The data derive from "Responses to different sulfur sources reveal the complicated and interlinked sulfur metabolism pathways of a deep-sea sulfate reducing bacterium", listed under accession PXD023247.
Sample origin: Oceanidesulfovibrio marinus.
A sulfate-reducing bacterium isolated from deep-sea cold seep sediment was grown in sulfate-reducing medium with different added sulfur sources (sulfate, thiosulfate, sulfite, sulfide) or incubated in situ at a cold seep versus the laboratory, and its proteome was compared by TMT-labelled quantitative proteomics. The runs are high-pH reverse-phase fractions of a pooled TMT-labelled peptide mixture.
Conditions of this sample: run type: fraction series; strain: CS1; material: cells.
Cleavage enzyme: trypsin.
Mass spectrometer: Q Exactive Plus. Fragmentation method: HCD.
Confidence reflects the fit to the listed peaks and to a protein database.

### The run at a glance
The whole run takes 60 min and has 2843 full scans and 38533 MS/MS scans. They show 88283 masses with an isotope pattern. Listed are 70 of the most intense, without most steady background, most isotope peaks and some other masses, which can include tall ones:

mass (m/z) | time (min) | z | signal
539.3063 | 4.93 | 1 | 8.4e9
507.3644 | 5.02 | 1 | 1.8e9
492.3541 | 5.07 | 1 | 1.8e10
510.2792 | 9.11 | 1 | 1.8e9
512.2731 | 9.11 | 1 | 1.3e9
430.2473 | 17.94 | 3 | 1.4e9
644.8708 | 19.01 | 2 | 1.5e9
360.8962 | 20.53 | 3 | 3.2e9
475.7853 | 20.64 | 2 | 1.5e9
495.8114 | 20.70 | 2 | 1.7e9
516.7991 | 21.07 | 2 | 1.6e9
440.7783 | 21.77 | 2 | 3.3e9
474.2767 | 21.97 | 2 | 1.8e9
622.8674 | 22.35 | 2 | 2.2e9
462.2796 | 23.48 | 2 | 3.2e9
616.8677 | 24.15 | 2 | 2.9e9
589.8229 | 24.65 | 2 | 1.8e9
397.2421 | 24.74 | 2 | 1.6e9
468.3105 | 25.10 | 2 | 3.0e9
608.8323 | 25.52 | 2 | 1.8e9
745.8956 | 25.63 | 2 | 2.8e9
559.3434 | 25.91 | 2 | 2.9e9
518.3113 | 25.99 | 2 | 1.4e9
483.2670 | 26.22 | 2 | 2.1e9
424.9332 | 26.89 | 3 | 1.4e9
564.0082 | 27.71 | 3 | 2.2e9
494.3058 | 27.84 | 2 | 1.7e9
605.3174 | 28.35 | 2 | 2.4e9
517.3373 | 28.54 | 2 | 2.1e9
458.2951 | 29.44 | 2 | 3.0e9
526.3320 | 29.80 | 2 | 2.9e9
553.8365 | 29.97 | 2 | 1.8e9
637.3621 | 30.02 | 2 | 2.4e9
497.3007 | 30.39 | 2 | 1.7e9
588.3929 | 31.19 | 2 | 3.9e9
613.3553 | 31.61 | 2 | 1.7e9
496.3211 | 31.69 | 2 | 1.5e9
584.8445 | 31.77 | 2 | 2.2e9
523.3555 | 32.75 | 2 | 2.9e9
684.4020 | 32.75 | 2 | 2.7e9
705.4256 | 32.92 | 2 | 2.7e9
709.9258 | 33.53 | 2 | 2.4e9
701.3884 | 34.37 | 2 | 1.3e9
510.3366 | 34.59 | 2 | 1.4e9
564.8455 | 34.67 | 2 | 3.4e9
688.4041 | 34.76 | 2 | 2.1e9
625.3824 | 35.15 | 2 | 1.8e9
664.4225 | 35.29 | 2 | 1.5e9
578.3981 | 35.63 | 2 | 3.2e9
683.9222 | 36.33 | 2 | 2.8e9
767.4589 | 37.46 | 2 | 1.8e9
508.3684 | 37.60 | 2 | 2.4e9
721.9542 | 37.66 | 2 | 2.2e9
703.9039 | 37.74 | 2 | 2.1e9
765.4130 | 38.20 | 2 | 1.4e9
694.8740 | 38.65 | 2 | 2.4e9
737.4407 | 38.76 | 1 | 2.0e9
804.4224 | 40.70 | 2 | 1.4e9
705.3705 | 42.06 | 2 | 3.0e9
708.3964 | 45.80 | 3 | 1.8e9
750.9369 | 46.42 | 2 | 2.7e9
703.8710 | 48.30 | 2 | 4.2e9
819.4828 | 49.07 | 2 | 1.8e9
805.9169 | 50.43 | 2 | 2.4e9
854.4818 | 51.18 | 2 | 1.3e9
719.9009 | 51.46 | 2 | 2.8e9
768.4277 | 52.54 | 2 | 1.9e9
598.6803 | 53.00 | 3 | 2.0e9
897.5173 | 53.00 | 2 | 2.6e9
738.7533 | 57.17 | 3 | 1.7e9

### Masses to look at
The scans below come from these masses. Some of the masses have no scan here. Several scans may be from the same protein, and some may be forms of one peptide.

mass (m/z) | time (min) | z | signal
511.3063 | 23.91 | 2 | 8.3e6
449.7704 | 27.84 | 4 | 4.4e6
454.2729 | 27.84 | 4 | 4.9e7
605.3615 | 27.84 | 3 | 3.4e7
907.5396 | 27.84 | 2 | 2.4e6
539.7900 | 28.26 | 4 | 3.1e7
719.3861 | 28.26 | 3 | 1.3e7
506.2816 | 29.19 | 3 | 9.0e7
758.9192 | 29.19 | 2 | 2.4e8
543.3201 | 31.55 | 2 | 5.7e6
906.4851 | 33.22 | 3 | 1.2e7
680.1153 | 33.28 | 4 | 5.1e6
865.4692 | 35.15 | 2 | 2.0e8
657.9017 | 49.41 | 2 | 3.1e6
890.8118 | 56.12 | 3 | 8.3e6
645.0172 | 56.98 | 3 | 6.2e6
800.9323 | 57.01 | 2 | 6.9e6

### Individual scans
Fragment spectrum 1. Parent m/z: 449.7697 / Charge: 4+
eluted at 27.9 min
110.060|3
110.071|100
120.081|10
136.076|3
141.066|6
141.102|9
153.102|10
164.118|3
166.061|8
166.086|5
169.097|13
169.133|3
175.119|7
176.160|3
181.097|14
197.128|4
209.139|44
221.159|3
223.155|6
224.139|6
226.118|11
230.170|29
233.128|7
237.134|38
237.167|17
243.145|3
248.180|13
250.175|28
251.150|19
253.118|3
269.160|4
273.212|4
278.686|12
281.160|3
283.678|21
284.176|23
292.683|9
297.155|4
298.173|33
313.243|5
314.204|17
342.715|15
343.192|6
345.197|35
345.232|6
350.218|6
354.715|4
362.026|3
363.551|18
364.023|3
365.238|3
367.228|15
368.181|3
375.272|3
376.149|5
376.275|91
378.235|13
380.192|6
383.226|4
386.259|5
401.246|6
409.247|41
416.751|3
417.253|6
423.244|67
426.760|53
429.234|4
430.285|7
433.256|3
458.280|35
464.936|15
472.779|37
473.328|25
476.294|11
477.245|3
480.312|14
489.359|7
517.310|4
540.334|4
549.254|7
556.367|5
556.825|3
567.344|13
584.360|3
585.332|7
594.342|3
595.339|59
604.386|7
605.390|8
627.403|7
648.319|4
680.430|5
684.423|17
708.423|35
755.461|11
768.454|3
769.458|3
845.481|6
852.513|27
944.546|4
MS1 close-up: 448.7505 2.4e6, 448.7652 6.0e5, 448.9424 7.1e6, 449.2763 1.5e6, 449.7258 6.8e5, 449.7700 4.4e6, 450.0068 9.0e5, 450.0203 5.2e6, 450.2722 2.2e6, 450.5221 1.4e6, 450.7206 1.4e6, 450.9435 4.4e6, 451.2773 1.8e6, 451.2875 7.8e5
Peaks accounted for:
y(1)	376.28
y(2)	473.33
y(2)^2+	237.17
y(3)	556.37
y(3)^2+	278.69
y(4)	627.40
y(4)^2+	314.20
y(5)	684.42
y(5)^2+	342.72
y(6)	755.46
y(6)^2+	378.24
y(7)	852.51
y(7)^2+	426.76
y(8)^2+	476.29
y(9)^3+	363.55
y(10)^3+	401.25
b(1)	345.20
b(2)	458.28
b(3)	595.34
b(3)^2+	298.17
b(4)	708.42
b(4)^2+	354.72
b(5)	845.48
b(5)^2+	423.24
b(6)	944.55
b(6)^2+	472.78
b(8)^2+	556.83
b(9)^2+	585.33
a(2)	430.29
a(3)	567.34
a(4)	680.43
int PA-28	141.10
int T[Dehydrated]P-28	153.10
int PA	169.10
int VP-28	169.13
int T[Dehydrated]P	181.10
int VP	197.13
int HV-28	209.14
int IH-28	223.16
int PAG	226.12
int HV	237.13
int IH	251.15
int PAGA	297.16
int IHV	350.22
int PAGAT[Dehydrated]	380.19
int PAGAT[Dehydrated]P	477.25
immonium H	110.07
whole tag	230.17
Interpretation: [TMT6plex]-DIHIHVPAGAT[Dehydrated]PK[TMT6plex] (prob. 90%)
Protein: Lon protease (lon, A0A6P1ZFG2)

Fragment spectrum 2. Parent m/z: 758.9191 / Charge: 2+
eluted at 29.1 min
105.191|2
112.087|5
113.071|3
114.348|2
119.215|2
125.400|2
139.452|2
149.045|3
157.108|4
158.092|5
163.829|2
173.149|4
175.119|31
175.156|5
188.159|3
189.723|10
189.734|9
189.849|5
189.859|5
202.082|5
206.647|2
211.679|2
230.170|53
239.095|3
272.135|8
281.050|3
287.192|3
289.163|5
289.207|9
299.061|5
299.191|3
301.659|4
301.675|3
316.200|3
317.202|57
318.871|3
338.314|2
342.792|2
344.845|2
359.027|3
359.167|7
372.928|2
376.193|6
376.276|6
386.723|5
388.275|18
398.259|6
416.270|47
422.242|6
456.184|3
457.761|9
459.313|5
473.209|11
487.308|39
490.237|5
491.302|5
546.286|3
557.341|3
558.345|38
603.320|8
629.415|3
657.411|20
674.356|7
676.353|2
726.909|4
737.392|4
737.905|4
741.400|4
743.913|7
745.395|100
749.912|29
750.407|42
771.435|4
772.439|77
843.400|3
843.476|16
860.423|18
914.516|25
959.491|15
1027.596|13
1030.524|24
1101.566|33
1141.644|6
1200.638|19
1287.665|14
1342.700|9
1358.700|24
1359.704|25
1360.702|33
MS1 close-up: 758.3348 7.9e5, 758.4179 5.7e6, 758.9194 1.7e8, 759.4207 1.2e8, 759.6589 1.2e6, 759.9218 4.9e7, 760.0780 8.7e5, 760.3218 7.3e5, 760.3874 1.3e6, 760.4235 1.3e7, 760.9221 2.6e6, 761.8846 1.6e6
Peaks accounted for:
y(1)	175.12
y(2)	289.16
y(3)	376.19
y(4)	490.24
y(5)	603.32
y(6)	674.36
y(7)	745.40
y(8)	860.42
y(9)	959.49
y(10)	1030.52
y(11)	1101.57
y(12)	1200.64
b(1)	317.20
b(2)	416.27
b(3)	487.31
b(4)	558.35
b(5)	657.41
b(6)	772.44
b(7)	843.48
b(8)	914.52
b(9)	1027.60
b(10)	1141.64
b(12)	1342.70
y(1)-18	157.11
y(1)-17	158.09
y(2)-17	272.14
y(3)-17	359.17
y(4)-17	473.21
y(8)-17	843.40
b(2)-18	398.26
a(1)	289.21
a(2)	388.28
a(3)	459.31
a(5)	629.42
parent-18^2+	749.91
parent-17^2+	750.41
int NS	202.08
immonium R-17	112.09
whole tag	230.17
Interpretation: [TMT6plex]-SVAAVDAALNSNR (prob. 99%)
Protein: Lon protease (lon, A0A6P1ZFG2)

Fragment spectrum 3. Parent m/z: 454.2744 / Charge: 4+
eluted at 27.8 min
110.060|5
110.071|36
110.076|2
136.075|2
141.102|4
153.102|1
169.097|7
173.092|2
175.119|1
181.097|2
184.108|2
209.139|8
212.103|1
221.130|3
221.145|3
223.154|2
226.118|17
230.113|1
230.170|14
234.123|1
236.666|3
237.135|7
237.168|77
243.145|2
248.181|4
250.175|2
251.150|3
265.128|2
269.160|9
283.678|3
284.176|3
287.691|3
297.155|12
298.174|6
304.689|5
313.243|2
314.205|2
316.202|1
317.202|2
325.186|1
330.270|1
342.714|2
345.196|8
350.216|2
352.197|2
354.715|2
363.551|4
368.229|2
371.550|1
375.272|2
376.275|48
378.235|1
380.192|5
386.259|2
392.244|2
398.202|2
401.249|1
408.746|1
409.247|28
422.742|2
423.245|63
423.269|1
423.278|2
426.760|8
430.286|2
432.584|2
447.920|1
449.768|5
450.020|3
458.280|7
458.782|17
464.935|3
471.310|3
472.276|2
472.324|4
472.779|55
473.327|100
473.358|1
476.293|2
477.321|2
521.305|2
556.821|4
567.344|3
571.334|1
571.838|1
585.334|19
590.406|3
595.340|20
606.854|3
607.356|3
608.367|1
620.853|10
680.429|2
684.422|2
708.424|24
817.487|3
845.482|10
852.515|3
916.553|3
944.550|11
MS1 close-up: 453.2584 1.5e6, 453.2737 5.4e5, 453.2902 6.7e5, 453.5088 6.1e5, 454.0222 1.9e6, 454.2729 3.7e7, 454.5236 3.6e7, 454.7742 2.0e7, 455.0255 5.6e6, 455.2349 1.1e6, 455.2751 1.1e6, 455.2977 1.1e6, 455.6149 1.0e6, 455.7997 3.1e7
Against scan 1, this peptide measures about 18.02 Da heavier. Shared peaks include that scan's b(5)^2+, b(6), b(6)^2+, b(8)^2+, b(9)^2+, y(1), y(2) and y(2)^2+. Shifted by that mass, divided by the ion's charge: scan 1's y(3)^2+ to 287.69.
Peaks accounted for:
y(1)	376.28
y(2)	473.33
y(2)^2+	237.17
y(3)^2+	287.69
b(1)	345.20
b(2)	458.28
b(3)	595.34
b(3)^2+	298.17
b(4)	708.42
b(4)^2+	354.72
b(5)	845.48
b(5)^2+	423.25
b(6)	944.55
b(6)^2+	472.78
b(7)^2+	521.31
b(8)^2+	556.82
b(8)^3+	371.55
b(9)^2+	585.33
b(10)^2+	620.85
b(11)^3+	447.92
y(4)-18^2+	314.21
y(5)-18	684.42
y(5)-18^2+	342.71
y(6)-18^2+	378.24
y(7)-18	852.52
y(7)-18^2+	426.76
y(8)-18^2+	476.29
a(1)	317.20
a(2)	430.29
a(3)	567.34
a(4)	680.43
a(5)	817.49
a(6)	916.55
parent-18^4+	449.77
parent-17^4+	450.02
int PA-28	141.10
int PA	169.10
int AT	173.09
int HV-28	209.14
int GAT-18	212.10
int IH-28	223.15
int PAG	226.12
int GAT	230.11
int HV	237.14
int IH	251.15
int PAGA	297.16
int VPAG	325.19
int IHV	350.22
int PAGAT	398.20
immonium H	110.07
whole tag	230.17
Interpretation: [TMT6plex]-DIHIHVPAGATPK[TMT6plex] (prob. 99%)
Protein: Lon protease (lon, A0A6P1ZFG2)

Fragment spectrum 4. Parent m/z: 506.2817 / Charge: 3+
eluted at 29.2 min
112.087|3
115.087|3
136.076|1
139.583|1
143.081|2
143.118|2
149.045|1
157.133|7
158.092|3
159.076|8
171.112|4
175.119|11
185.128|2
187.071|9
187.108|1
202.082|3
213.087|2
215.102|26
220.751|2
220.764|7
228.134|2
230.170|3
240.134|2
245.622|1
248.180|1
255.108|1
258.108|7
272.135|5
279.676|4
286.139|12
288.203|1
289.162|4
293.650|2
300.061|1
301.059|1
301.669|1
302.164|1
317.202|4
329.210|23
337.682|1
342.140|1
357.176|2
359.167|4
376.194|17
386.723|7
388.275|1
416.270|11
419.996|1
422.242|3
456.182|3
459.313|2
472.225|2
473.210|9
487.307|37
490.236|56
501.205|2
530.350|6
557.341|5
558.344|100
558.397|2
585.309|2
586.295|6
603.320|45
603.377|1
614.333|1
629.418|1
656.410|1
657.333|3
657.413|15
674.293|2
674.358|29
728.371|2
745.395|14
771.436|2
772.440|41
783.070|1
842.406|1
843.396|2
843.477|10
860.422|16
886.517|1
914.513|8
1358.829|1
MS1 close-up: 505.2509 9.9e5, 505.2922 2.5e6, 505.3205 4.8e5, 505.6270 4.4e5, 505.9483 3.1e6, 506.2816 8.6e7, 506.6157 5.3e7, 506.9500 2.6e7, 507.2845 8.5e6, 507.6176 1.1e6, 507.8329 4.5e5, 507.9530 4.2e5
Same neutral mass as scan 2, at another charge and at about the same time. Recurring here: that scan's y(1), y(2), y(3), y(4), y(5), y(6), y(7) and y(8).
Peaks accounted for:
y(1)	175.12
y(2)	289.16
y(3)	376.19
y(4)	490.24
y(4)^2+	245.62
y(5)	603.32
y(5)^2+	302.16
y(6)	674.36
y(6)^2+	337.68
y(7)	745.40
y(8)	860.42
b(1)	317.20
b(2)	416.27
b(3)	487.31
b(4)	558.34
b(5)	657.41
b(6)	772.44
b(7)	843.48
b(8)	914.51
y(1)-17	158.09
y(2)-17	272.14
y(3)-17	359.17
y(4)-18	472.23
y(4)-17	473.21
y(5)-18	585.31
y(5)-17	586.30
y(5)-17^2+	293.65
y(6)-17	657.33
y(7)-17	728.37
y(8)-18	842.41
y(8)-17	843.40
a(2)	388.28
a(3)	459.31
a(4)	530.35
a(5)	629.42
a(8)	886.52
int AA-28	115.09
int AA	143.08
int VA-28	143.12
int AL-28	157.13
int DA-28	159.08
int VA	171.11
int AL	185.13
int DA	187.07
int VD-28	187.11
int NS	202.08
int VD	215.10
int LN	228.13
int DAA	258.11
int AVD	286.14
int AAVD	357.18
immonium R-17	112.09
whole tag	230.17
Interpretation: [TMT6plex]-SVAAVDAALNSNR (prob. 99%)
Protein: Lon protease (lon, A0A6P1ZFG2)

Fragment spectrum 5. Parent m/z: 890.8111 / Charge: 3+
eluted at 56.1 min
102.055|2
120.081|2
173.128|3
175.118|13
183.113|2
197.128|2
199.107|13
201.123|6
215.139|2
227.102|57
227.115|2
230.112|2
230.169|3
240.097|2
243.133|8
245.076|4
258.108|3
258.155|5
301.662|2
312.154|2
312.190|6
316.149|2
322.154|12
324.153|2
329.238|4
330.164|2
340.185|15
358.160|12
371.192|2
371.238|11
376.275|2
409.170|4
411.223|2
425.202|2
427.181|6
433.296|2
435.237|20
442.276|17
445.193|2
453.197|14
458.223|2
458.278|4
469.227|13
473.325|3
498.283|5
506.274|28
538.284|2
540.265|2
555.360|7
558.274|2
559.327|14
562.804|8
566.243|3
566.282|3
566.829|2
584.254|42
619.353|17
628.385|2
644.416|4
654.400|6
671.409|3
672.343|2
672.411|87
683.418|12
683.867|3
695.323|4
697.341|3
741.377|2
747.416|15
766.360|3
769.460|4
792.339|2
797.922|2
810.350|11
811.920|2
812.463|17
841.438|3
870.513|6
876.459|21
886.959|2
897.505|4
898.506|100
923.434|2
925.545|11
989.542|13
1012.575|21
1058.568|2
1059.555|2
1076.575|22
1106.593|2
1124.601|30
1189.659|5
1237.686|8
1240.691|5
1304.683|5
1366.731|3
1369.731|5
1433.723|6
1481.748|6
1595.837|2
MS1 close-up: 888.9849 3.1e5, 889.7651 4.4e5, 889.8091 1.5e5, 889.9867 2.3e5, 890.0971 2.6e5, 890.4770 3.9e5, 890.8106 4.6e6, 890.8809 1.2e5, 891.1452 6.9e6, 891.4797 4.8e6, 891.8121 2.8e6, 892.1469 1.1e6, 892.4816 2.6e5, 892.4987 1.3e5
Peaks accounted for:
y(1)	175.12
y(2)	322.15
y(3)	435.24
y(4)	506.27
y(5)	619.35
y(6)	747.42
y(7)	876.46
y(8)	989.54
y(9)	1076.58
y(10)	1189.66
y(11)	1304.68
y(12)	1433.72
y(15)^2+	886.96
b(1)	329.24
b(2)	458.28
b(3)	559.33
b(4)	672.41
b(5)	769.46
b(6)	898.51
b(8)	1124.60
b(9)	1237.69
b(10)	1366.73
b(11)	1481.75
y(2)-64	258.16
y(3)-64	371.24
y(4)-64	442.28
y(5)-64	555.36
y(6)-64	683.42
y(7)-64	812.46
y(8)-64	925.55
y(9)-64	1012.58
y(9)-18	1058.57
y(9)-17	1059.56
y(11)-64	1240.69
y(12)-64	1369.73
b(4)-18	654.40
b(8)-18	1106.59
a(4)	644.42
a(6)	870.51
int LS-28	173.13
int LS-18	183.11
int TL-18	197.13
int PE-28	199.11
int LS	201.12
int TL	215.14
int PE	227.10
int EQ-28	230.11
int EQ-18	240.10
int EI	243.13
int ED	245.08
int EQ	258.11
int SLE-18	312.15
int TLP	312.19
int DLS	316.15
int PEP	324.15
int SLE	330.16
int LPE	340.19
int IED	358.16
int LEQ	371.19
int EDLS	445.19
int PEPE	453.20
int SLEQ	458.22
int EPEI	469.23
int PEPEI	566.28
int PEIED	584.25
int PEPEIE	695.32
int PEIEDL	697.34
immonium E	102.06
whole tag	230.17
Interpretation: [TMT6plex]-VETLPEPEIEDLSLEQIALM[Oxidation]R (prob. 99%)
Protein: Lon protease (lon, A0A6P1ZFG2)

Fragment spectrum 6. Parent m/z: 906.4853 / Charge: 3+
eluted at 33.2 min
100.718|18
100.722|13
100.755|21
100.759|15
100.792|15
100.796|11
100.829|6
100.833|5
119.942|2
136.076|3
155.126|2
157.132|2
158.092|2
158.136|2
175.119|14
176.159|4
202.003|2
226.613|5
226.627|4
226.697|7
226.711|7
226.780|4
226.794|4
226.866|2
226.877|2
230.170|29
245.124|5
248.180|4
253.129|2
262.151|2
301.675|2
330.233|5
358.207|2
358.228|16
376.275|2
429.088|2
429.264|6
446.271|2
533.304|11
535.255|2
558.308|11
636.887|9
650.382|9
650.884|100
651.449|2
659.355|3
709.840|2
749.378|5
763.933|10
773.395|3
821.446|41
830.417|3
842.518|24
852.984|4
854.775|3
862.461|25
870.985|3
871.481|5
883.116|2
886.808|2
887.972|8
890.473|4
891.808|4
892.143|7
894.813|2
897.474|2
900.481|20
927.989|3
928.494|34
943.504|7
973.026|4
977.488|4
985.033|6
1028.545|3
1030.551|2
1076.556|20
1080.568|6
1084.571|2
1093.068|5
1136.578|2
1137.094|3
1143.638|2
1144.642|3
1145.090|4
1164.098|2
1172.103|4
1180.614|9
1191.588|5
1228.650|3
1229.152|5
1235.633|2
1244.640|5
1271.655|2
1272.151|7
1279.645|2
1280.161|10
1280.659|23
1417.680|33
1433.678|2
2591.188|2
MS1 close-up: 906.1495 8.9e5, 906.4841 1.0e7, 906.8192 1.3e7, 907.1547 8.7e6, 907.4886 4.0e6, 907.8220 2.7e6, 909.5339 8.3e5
Peaks accounted for:
y(1)	175.12
y(2)	262.15
y(4)	446.27
y(5)	533.30
y(7)	749.38
y(8)	862.46
y(9)	977.49
y(10)	1076.56
y(11)	1191.59
y(13)	1417.68
y(14)^2+	887.97
y(16)^2+	973.03
y(18)^2+	1080.57
y(19)^2+	1145.09
y(20)^2+	1180.61
b(1)	358.23
b(2)	429.26
b(3)	558.31
b(4)	659.36
b(5)	773.40
b(6)	830.42
b(7)	943.50
b(8)^2+	650.88
b(10)^2+	763.93
b(11)^2+	821.45
b(12)^2+	870.99
b(13)^2+	928.49
b(14)^2+	985.03
b(15)^2+	1028.55
b(16)^2+	1093.07
b(17)^2+	1136.58
b(18)^2+	1172.10
b(19)^2+	1228.65
y(1)-17	158.09
y(2)-17	245.12
y(3)-17	358.21
a(1)	330.23
parent-18^3+	900.48
whole tag	230.17
b(12)^2+ isotope	871.48
b(19)^2+ isotope	1229.15
Interpretation: [TMT6plex]-QAETNGLK[TMT6plex]PEDVDISESALSR (prob. 99%)
Protein: Lon protease (lon, A0A6P1ZFG2)

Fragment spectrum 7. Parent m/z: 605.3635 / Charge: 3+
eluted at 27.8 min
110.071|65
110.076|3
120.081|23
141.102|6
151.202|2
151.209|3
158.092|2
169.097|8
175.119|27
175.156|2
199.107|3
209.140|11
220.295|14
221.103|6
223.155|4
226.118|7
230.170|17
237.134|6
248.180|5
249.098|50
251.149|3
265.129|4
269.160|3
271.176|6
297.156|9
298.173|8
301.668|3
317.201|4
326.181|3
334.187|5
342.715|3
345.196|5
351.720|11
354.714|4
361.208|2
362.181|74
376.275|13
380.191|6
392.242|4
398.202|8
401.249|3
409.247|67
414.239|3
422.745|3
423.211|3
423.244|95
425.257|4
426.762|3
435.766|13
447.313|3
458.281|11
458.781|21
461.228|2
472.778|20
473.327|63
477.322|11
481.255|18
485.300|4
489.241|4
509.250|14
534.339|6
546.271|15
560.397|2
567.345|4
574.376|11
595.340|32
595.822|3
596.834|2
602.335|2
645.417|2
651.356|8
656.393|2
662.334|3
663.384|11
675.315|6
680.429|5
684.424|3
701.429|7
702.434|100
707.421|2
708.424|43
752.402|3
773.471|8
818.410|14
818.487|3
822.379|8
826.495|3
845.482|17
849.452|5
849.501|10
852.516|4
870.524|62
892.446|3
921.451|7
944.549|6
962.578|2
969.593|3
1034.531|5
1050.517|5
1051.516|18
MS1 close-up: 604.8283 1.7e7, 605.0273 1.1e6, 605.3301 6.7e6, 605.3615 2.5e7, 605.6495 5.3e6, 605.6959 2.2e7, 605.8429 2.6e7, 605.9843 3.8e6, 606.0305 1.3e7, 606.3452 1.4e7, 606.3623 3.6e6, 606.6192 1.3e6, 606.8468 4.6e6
The same neutral mass as scan 3, in a different charge state and at about the same time. The peaks in common include scan 3's b(4), b(4)^2+, b(5), b(5)^2+, b(6), b(6)^2+, y(1) and y(2).
Peaks accounted for:
y(1)	376.28
y(2)	473.33
y(3)	574.38
y(4)	645.42
y(5)	702.43
y(5)^2+	351.72
y(6)	773.47
y(7)	870.52
y(7)^2+	435.77
y(8)	969.59
y(8)^2+	485.30
b(1)	345.20
b(2)	458.28
b(3)	595.34
b(3)^2+	298.17
b(4)	708.42
b(4)^2+	354.71
b(5)	845.48
b(5)^2+	423.24
b(6)	944.55
b(6)^2+	472.78
y(5)-18	684.42
y(5)-18^2+	342.72
y(7)-18	852.52
y(7)-18^2+	426.76
b(5)-18^2+	414.24
a(1)	317.20
a(3)	567.35
a(4)	680.43
int PA-28	141.10
int PA	169.10
int TP	199.11
int HV-28	209.14
int IH-28	223.16
int PAG	226.12
int HV	237.13
int IH	251.15
int PAGA	297.16
int HVP	334.19
int PAGAT	398.20
immonium H	110.07
whole tag	230.17
Interpretation: [TMT6plex]-DIHIHVPAGATPK[TMT6plex] (prob. 99%)
Protein: Lon protease (lon, A0A6P1ZFG2)
Likely interfering peptide: [TMT6plex]-SGGDEFVLR, 2+, precursor 604.83. Ions: y(1) 175.12, y(4) 534.34, b(4) 546.27, y(5) 663.38, b(5) 675.32, b(6) 822.38, y(8) 892.45, b(7) 921.45, b(8) 1034.53

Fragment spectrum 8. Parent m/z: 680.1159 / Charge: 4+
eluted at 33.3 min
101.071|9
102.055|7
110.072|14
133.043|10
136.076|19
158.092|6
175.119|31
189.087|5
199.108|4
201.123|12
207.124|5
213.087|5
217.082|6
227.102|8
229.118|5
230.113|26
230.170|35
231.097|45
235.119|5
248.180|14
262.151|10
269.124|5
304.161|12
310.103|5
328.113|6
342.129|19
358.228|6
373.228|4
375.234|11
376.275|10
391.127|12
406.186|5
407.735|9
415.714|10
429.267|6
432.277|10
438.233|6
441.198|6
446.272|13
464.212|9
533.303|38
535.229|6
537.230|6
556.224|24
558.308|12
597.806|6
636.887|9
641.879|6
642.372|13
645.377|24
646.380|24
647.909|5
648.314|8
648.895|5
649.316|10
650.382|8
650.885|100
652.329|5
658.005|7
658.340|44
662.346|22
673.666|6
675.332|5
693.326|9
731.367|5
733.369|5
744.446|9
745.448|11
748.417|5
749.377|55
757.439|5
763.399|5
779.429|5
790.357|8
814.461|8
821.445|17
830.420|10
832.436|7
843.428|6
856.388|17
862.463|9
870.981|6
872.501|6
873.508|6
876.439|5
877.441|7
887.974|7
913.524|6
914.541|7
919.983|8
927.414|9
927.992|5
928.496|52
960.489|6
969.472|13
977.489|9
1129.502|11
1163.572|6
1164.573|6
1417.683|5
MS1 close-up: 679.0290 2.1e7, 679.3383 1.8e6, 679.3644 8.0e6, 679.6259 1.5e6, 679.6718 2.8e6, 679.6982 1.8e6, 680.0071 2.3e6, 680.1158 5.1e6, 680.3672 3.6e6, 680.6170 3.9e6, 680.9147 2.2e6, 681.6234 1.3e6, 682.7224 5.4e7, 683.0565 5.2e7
Same neutral mass as scan 6, at another charge and at about the same time. Recurring here: that scan's y(2), y(4), y(5), y(7), y(8), y(9), y(13) and y(14)^2+.
Peaks accounted for:
y(1)	175.12
y(2)	262.15
y(3)	375.23
y(4)	446.27
y(5)	533.30
y(6)	662.35
y(7)	749.38
y(8)	862.46
y(9)	977.49
y(13)	1417.68
y(14)^2+	887.97
b(1)	358.23
b(2)	429.27
b(3)	558.31
b(6)	830.42
b(8)^2+	650.89
b(11)^2+	821.45
b(12)^2+	870.98
b(13)^2+	928.50
y(1)-17	158.09
y(7)-18	731.37
b(8)-18^2+	641.88
b(8)-17^2+	642.37
b(13)-17^2+	919.98
int PED	342.13
int PEDV	441.20
int PEDVD	556.22
immonium Q	101.07
immonium E	102.06
whole tag	230.17
Interpretation: [TMT6plex]-QAETNGLK[TMT6plex]PEDVDISESALSR (prob. 99%)
Protein: Lon protease (lon, A0A6P1ZFG2)
Likely interfering peptide: [TMT6plex]-FLSGNM[Oxidation]TLHDELEER, 3+, precursor 679.34. Ions: y(2) 304.16, y(5) 675.33, b(5) 748.42, y(6) 790.36, y(7) 927.41

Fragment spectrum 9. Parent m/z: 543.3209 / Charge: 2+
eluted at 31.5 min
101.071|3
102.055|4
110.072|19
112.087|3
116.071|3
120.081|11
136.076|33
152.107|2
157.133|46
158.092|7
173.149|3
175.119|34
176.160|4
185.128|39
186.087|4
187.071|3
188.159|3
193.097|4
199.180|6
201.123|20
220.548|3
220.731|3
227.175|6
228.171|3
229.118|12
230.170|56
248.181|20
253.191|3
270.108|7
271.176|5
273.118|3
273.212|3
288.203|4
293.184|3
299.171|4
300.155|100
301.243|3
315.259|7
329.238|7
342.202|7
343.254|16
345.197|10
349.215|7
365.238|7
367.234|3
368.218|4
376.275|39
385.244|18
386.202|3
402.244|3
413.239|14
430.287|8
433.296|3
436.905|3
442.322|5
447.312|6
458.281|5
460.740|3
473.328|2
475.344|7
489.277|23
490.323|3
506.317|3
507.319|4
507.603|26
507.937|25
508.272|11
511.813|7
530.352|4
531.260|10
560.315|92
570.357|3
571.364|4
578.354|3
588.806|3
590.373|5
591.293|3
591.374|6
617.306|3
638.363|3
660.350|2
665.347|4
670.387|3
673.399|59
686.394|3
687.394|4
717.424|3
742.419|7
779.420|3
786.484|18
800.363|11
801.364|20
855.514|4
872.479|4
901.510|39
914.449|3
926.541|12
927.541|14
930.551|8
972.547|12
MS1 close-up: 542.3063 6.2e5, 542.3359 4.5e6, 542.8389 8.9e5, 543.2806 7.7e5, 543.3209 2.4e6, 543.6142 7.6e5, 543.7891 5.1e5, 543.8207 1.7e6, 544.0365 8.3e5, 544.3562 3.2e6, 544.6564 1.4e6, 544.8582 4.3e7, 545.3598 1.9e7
Peaks accounted for:
y(1)	175.12
y(2)	288.20
y(3)	402.24
y(4)	489.28
y(5)	560.32
y(6)	673.40
y(7)	786.48
y(8)	901.51
y(9)	972.55
b(2)	185.13
b(3)	300.16
b(4)	413.24
y(1)-17	158.09
y(2)-17	271.18
a(2)	157.13
a(4)	385.24
int AD	187.07
int LI-28	199.18
int DL-28	201.12
int LI	227.18
int DL	229.12
int ASN	273.12
int DLI	342.20
int IASN	386.20
immonium R-17	112.09
Interpretation: LADLIASNLR (prob. 99%)
Protein: Lon protease (lon, A0A6P1ZFG2)

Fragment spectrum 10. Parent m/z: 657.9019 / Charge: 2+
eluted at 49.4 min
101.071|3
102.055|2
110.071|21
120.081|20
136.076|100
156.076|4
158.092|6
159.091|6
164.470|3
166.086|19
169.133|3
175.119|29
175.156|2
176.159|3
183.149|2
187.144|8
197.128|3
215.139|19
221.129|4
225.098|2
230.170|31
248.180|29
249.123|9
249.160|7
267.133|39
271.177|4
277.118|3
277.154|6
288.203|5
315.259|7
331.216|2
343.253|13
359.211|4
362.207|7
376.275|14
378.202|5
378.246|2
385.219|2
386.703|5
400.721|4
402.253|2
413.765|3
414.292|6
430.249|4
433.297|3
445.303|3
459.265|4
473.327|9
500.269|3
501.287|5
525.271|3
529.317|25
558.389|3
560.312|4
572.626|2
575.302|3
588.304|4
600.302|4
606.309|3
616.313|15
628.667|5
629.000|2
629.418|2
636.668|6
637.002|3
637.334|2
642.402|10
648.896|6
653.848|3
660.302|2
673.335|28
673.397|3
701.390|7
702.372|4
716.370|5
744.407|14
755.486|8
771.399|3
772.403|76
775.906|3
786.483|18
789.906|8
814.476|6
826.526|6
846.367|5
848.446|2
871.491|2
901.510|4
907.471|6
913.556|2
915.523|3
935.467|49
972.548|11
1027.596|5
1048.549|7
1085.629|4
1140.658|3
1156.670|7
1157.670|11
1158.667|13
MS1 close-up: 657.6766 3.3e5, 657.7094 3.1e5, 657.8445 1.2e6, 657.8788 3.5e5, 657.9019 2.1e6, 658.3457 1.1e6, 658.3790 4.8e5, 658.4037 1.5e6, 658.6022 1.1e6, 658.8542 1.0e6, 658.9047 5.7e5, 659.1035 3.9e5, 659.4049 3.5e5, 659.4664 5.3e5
Against scan 9, the neutral mass is about 229.16 Da heavier. The peaks in common include scan 9's y(1), y(2), y(5), y(6), y(7), y(8) and y(9). Shifted by that mass: that scan's b(2) to 414.29, b(3) to 529.32, b(4) to 642.40.
Peaks accounted for:
y(1)	175.12
y(2)	288.20
y(5)	560.31
y(6)	673.40
y(7)	786.48
y(8)	901.51
y(9)	972.55
b(1)	343.25
b(2)	414.29
b(3)	529.32
b(4)	642.40
b(5)	755.49
b(6)	826.53
b(7)	913.56
b(8)	1027.60
y(1)-17	158.09
y(2)-17	271.18
y(3)-17	385.22
a(1)	315.26
parent-18^2+	648.90
whole tag	230.17
Interpretation: [TMT6plex]-LADLIASNLR (prob. 99%)
Protein: Lon protease (lon, A0A6P1ZFG2)

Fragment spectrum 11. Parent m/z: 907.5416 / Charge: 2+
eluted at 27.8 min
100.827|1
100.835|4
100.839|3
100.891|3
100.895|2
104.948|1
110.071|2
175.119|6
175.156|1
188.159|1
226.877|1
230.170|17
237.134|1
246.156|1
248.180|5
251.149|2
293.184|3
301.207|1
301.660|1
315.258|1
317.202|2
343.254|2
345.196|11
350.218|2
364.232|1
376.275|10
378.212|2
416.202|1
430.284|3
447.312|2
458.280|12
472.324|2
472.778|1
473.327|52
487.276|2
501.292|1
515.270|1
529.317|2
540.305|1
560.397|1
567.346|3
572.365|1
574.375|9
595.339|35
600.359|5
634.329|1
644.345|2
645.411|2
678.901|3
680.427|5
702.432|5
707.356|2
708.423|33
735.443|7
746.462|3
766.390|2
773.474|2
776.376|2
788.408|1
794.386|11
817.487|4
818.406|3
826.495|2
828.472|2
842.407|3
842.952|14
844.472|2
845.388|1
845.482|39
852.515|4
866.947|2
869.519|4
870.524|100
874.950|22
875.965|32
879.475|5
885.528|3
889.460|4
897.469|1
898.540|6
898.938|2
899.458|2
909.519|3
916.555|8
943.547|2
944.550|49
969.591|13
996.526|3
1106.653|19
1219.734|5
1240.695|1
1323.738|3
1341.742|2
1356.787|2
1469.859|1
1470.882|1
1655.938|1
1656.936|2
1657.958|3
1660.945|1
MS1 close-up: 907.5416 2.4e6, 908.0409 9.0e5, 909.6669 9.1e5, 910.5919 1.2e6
Same neutral mass as scan 7, at another charge and at about the same time. The peaks in common include scan 7's y(1), y(2), y(3), y(4), y(5), y(6), y(7) and y(8).
Peaks accounted for:
y(1)	376.28
y(2)	473.33
y(3)	574.38
y(4)	645.41
y(5)	702.43
y(6)	773.47
y(7)	870.52
y(8)	969.59
y(9)	1106.65
y(10)	1219.73
y(11)	1356.79
y(11)^2+	678.90
y(12)^2+	735.44
b(1)	345.20
b(2)	458.28
b(3)	595.34
b(4)	708.42
b(5)	845.48
b(6)	944.55
b(6)^2+	472.78
b(10)	1240.70
b(11)	1341.74
y(7)-18	852.52
b(11)-18	1323.74
a(1)	317.20
a(2)	430.28
a(3)	567.35
a(4)	680.43
a(5)	817.49
a(6)	916.56
parent-18^2+	898.54
int HV	237.13
int IH	251.15
int IHV	350.22
int IHI	364.23
int HIHV	487.28
int IHIH	501.29
immonium H	110.07
whole tag	230.17
Interpretation: [TMT6plex]-DIHIHVPAGATPK[TMT6plex] (prob. 99%)
Protein: Lon protease (lon, A0A6P1ZFG2)

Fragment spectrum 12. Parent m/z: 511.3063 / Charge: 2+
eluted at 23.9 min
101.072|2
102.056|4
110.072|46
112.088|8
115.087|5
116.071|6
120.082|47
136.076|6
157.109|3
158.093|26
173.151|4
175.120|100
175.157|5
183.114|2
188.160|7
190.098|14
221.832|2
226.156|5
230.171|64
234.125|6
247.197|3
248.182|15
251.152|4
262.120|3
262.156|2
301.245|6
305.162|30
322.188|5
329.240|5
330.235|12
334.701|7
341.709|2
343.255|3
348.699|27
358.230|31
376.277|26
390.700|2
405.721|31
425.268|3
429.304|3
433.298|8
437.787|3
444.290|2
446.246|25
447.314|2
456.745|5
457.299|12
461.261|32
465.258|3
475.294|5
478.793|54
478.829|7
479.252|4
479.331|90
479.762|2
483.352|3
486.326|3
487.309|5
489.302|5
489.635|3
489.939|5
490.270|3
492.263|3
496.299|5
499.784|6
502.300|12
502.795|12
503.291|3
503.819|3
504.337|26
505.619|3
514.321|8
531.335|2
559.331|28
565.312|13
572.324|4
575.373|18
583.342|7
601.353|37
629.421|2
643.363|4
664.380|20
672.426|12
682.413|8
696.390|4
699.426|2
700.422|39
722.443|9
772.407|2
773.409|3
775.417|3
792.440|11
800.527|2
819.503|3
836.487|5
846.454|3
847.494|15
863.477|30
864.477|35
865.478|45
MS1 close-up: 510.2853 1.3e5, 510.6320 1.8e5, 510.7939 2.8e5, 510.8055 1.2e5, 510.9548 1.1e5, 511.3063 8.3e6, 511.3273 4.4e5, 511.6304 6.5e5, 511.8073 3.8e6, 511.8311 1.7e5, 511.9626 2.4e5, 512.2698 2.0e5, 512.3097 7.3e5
Peaks accounted for:
y(1)	175.12
y(2)	322.19
y(5)	565.31
y(6)	664.38
b(1)	358.23
b(2)	457.30
b(3)	514.32
b(4)	601.35
b(5)	700.42
b(6)	847.49
y(1)-18	157.11
y(1)-17	158.09
y(2)-17	305.16
b(4)-18	583.34
b(5)-18	682.41
a(1)	330.24
a(2)	429.30
a(3)	486.33
a(5)	672.43
parent-18^2+	502.30
parent-17^2+	502.80
immonium Q	101.07
immonium R-17	112.09
immonium F	120.08
whole tag	230.17
Interpretation: [TMT6plex]-QVGSVFR (prob. 99%)
Protein: Lon protease (lon, A0A6P1ZFG2)
Likely interfering peptide: [TMT6plex]-TDLHNFAQK[TMT6plex], 3+, precursor 511.29. Ions: y(1) 376.28, b(2) 446.25, y(2) 504.34, b(3) 559.33, y(3) 575.37, b(4) 696.39, y(4) 722.44, y(5) 836.49

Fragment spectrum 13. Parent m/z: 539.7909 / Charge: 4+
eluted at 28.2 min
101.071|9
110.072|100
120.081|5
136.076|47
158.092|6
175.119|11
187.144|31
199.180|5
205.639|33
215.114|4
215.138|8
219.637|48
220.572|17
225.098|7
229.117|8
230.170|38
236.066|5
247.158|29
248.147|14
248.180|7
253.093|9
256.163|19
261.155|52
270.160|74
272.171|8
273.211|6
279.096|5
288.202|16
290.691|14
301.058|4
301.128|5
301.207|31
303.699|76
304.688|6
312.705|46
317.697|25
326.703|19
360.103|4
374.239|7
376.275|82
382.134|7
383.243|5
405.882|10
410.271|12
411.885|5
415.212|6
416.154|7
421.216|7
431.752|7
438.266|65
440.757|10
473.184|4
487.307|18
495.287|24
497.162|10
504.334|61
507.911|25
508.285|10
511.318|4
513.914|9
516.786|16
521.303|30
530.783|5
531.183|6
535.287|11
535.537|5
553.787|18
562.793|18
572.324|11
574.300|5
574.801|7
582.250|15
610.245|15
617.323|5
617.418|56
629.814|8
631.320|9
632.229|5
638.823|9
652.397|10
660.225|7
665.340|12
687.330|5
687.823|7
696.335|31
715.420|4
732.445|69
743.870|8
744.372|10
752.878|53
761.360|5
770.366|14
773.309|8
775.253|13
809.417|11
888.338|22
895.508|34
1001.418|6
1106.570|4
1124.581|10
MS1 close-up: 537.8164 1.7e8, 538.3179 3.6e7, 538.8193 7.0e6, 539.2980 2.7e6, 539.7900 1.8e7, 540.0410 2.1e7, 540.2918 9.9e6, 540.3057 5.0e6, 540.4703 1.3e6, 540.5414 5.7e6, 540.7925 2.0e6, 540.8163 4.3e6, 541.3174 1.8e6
Peaks accounted for:
y(1)	376.28
y(2)	504.33
y(3)	617.42
y(4)	732.45
y(5)	895.51
y(6)^2+	516.79
y(7)^2+	574.30
y(8)^2+	638.82
y(9)^2+	696.34
y(10)^2+	752.88
y(11)^2+	809.42
b(1)	301.21
b(2)	438.27
b(2)^2+	219.64
b(3)^2+	270.16
b(4)	652.40
b(4)^2+	326.70
b(5)^2+	383.24
b(6)^2+	440.76
b(8)	1124.58
b(8)^2+	562.79
b(9)^2+	631.32
b(9)^3+	421.22
b(11)^2+	770.37
b(11)^3+	513.91
y(2)-17	487.31
y(4)-17	715.42
y(8)-18^2+	629.81
y(9)-18^2+	687.33
y(9)-17^2+	687.82
y(10)-18^2+	743.87
b(3)-18	521.30
b(3)-18^2+	261.16
b(4)-18^2+	317.70
b(5)-18^2+	374.24
b(6)-18^2+	431.75
b(8)-18	1106.57
b(8)-18^2+	553.79
b(11)-18^2+	761.36
a(1)	273.21
a(2)	410.27
a(3)	511.32
parent-18^4+	535.29
parent-17^4+	535.54
int TI-28	187.14
int TI	215.14
int DH-28	225.10
int LD	229.12
int DH	253.09
int YD	279.10
int HY	301.13
int DED	360.10
int EDH	382.13
int DHY	416.15
int LDED	473.18
int DEDH	497.16
int DHYD	531.18
immonium Q	101.07
immonium H	110.07
immonium Y	136.08
whole tag	230.17
y(7)^2+ isotope	574.80
y(10)-18^2+ isotope	744.37
Interpretation: [TMT6plex]-AHTILDEDHYDLQK[TMT6plex] (prob. 99%)
Protein: Lon protease (lon, A0A6P1ZFG2)

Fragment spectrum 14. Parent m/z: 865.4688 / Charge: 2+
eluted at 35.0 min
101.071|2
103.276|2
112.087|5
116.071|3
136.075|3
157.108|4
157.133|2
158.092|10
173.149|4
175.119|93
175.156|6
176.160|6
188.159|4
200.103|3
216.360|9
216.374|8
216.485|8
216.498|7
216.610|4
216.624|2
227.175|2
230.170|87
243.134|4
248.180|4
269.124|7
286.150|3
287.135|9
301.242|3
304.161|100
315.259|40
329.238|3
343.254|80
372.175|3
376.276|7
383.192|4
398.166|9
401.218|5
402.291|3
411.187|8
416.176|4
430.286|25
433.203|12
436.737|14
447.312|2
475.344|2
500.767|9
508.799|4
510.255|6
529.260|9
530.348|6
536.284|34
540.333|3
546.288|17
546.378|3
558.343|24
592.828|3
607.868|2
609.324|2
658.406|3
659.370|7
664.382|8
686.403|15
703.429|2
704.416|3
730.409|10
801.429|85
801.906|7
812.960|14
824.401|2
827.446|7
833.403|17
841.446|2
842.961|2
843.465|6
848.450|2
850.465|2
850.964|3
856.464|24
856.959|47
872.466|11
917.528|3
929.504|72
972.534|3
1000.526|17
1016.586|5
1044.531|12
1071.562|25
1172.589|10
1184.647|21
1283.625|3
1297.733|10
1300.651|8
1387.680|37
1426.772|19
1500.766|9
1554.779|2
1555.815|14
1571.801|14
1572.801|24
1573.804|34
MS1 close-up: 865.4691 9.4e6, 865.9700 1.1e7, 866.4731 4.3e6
Peaks accounted for:
y(1)	175.12
y(2)	304.16
y(3)	433.20
y(4)	546.29
y(5)	659.37
y(6)	730.41
y(8)	929.50
y(9)	1044.53
y(10)	1172.59
y(11)	1300.65
y(12)	1387.68
b(1)	343.25
b(2)	430.29
b(3)	558.34
b(4)	686.40
b(5)	801.43
b(6)	872.47
b(7)	1000.53
b(8)	1071.56
b(9)	1184.65
b(10)	1297.73
b(11)	1426.77
b(12)	1555.82
y(1)-18	157.11
y(1)-17	158.09
y(2)-18	286.15
y(2)-17	287.14
y(3)-17	416.18
y(4)-17	529.26
y(7)-17	841.45
y(11)-17	1283.63
b(3)-18	540.33
a(1)	315.26
a(2)	402.29
a(3)	530.35
a(4)	658.41
a(7)	972.53
parent-18^2+	856.46
parent-17^2+	856.96
int AQ	200.10
int IL	227.18
int LE	243.13
int LEE	372.18
immonium Q	101.07
immonium R-17	112.09
whole tag	230.17
Interpretation: [TMT6plex]-LSQQDAQAILEER (prob. 99%)
Protein: Lon protease (lon, A0A6P1ZFG2)

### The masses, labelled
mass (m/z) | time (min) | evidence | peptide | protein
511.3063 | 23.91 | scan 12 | [TMT6plex]-QVGSVFR | lon
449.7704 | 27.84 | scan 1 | [TMT6plex]-DIHIHVPAGAT[Dehydrated]PK[TMT6plex] | lon
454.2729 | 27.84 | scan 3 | [TMT6plex]-DIHIHVPAGATPK[TMT6plex] | lon
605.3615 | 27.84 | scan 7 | [TMT6plex]-DIHIHVPAGATPK[TMT6plex] | lon
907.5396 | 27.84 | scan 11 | [TMT6plex]-DIHIHVPAGATPK[TMT6plex] | lon
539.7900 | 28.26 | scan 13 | [TMT6plex]-AHTILDEDHYDLQK[TMT6plex] | lon
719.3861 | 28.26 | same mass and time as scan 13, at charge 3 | [TMT6plex]-AHTILDEDHYDLQK[TMT6plex] | lon
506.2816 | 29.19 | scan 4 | [TMT6plex]-SVAAVDAALNSNR | lon
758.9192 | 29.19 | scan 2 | [TMT6plex]-SVAAVDAALNSNR | lon
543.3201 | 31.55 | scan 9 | LADLIASNLR | lon
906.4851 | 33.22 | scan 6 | [TMT6plex]-QAETNGLK[TMT6plex]PEDVDISESALSR | lon
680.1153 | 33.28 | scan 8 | [TMT6plex]-QAETNGLK[TMT6plex]PEDVDISESALSR | lon
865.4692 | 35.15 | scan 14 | [TMT6plex]-LSQQDAQAILEER | lon
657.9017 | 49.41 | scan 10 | [TMT6plex]-LADLIASNLR | lon
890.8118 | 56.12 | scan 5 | [TMT6plex]-VETLPEPEIEDLSLEQIALM[Oxidation]R | lon
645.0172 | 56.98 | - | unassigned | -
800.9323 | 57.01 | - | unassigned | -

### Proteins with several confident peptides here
- Scans 1, 2, 3, 4, 5, 6, 7, 8, 9, 10, 11, 12, 13 and 14: 8 peptides of Lon protease (lon, A0A6P1ZFG2). These scans cover residues 65-77, 143-163, 196-218, 347-360, 542-562, 579-585 and 694-706 of its 808 residues.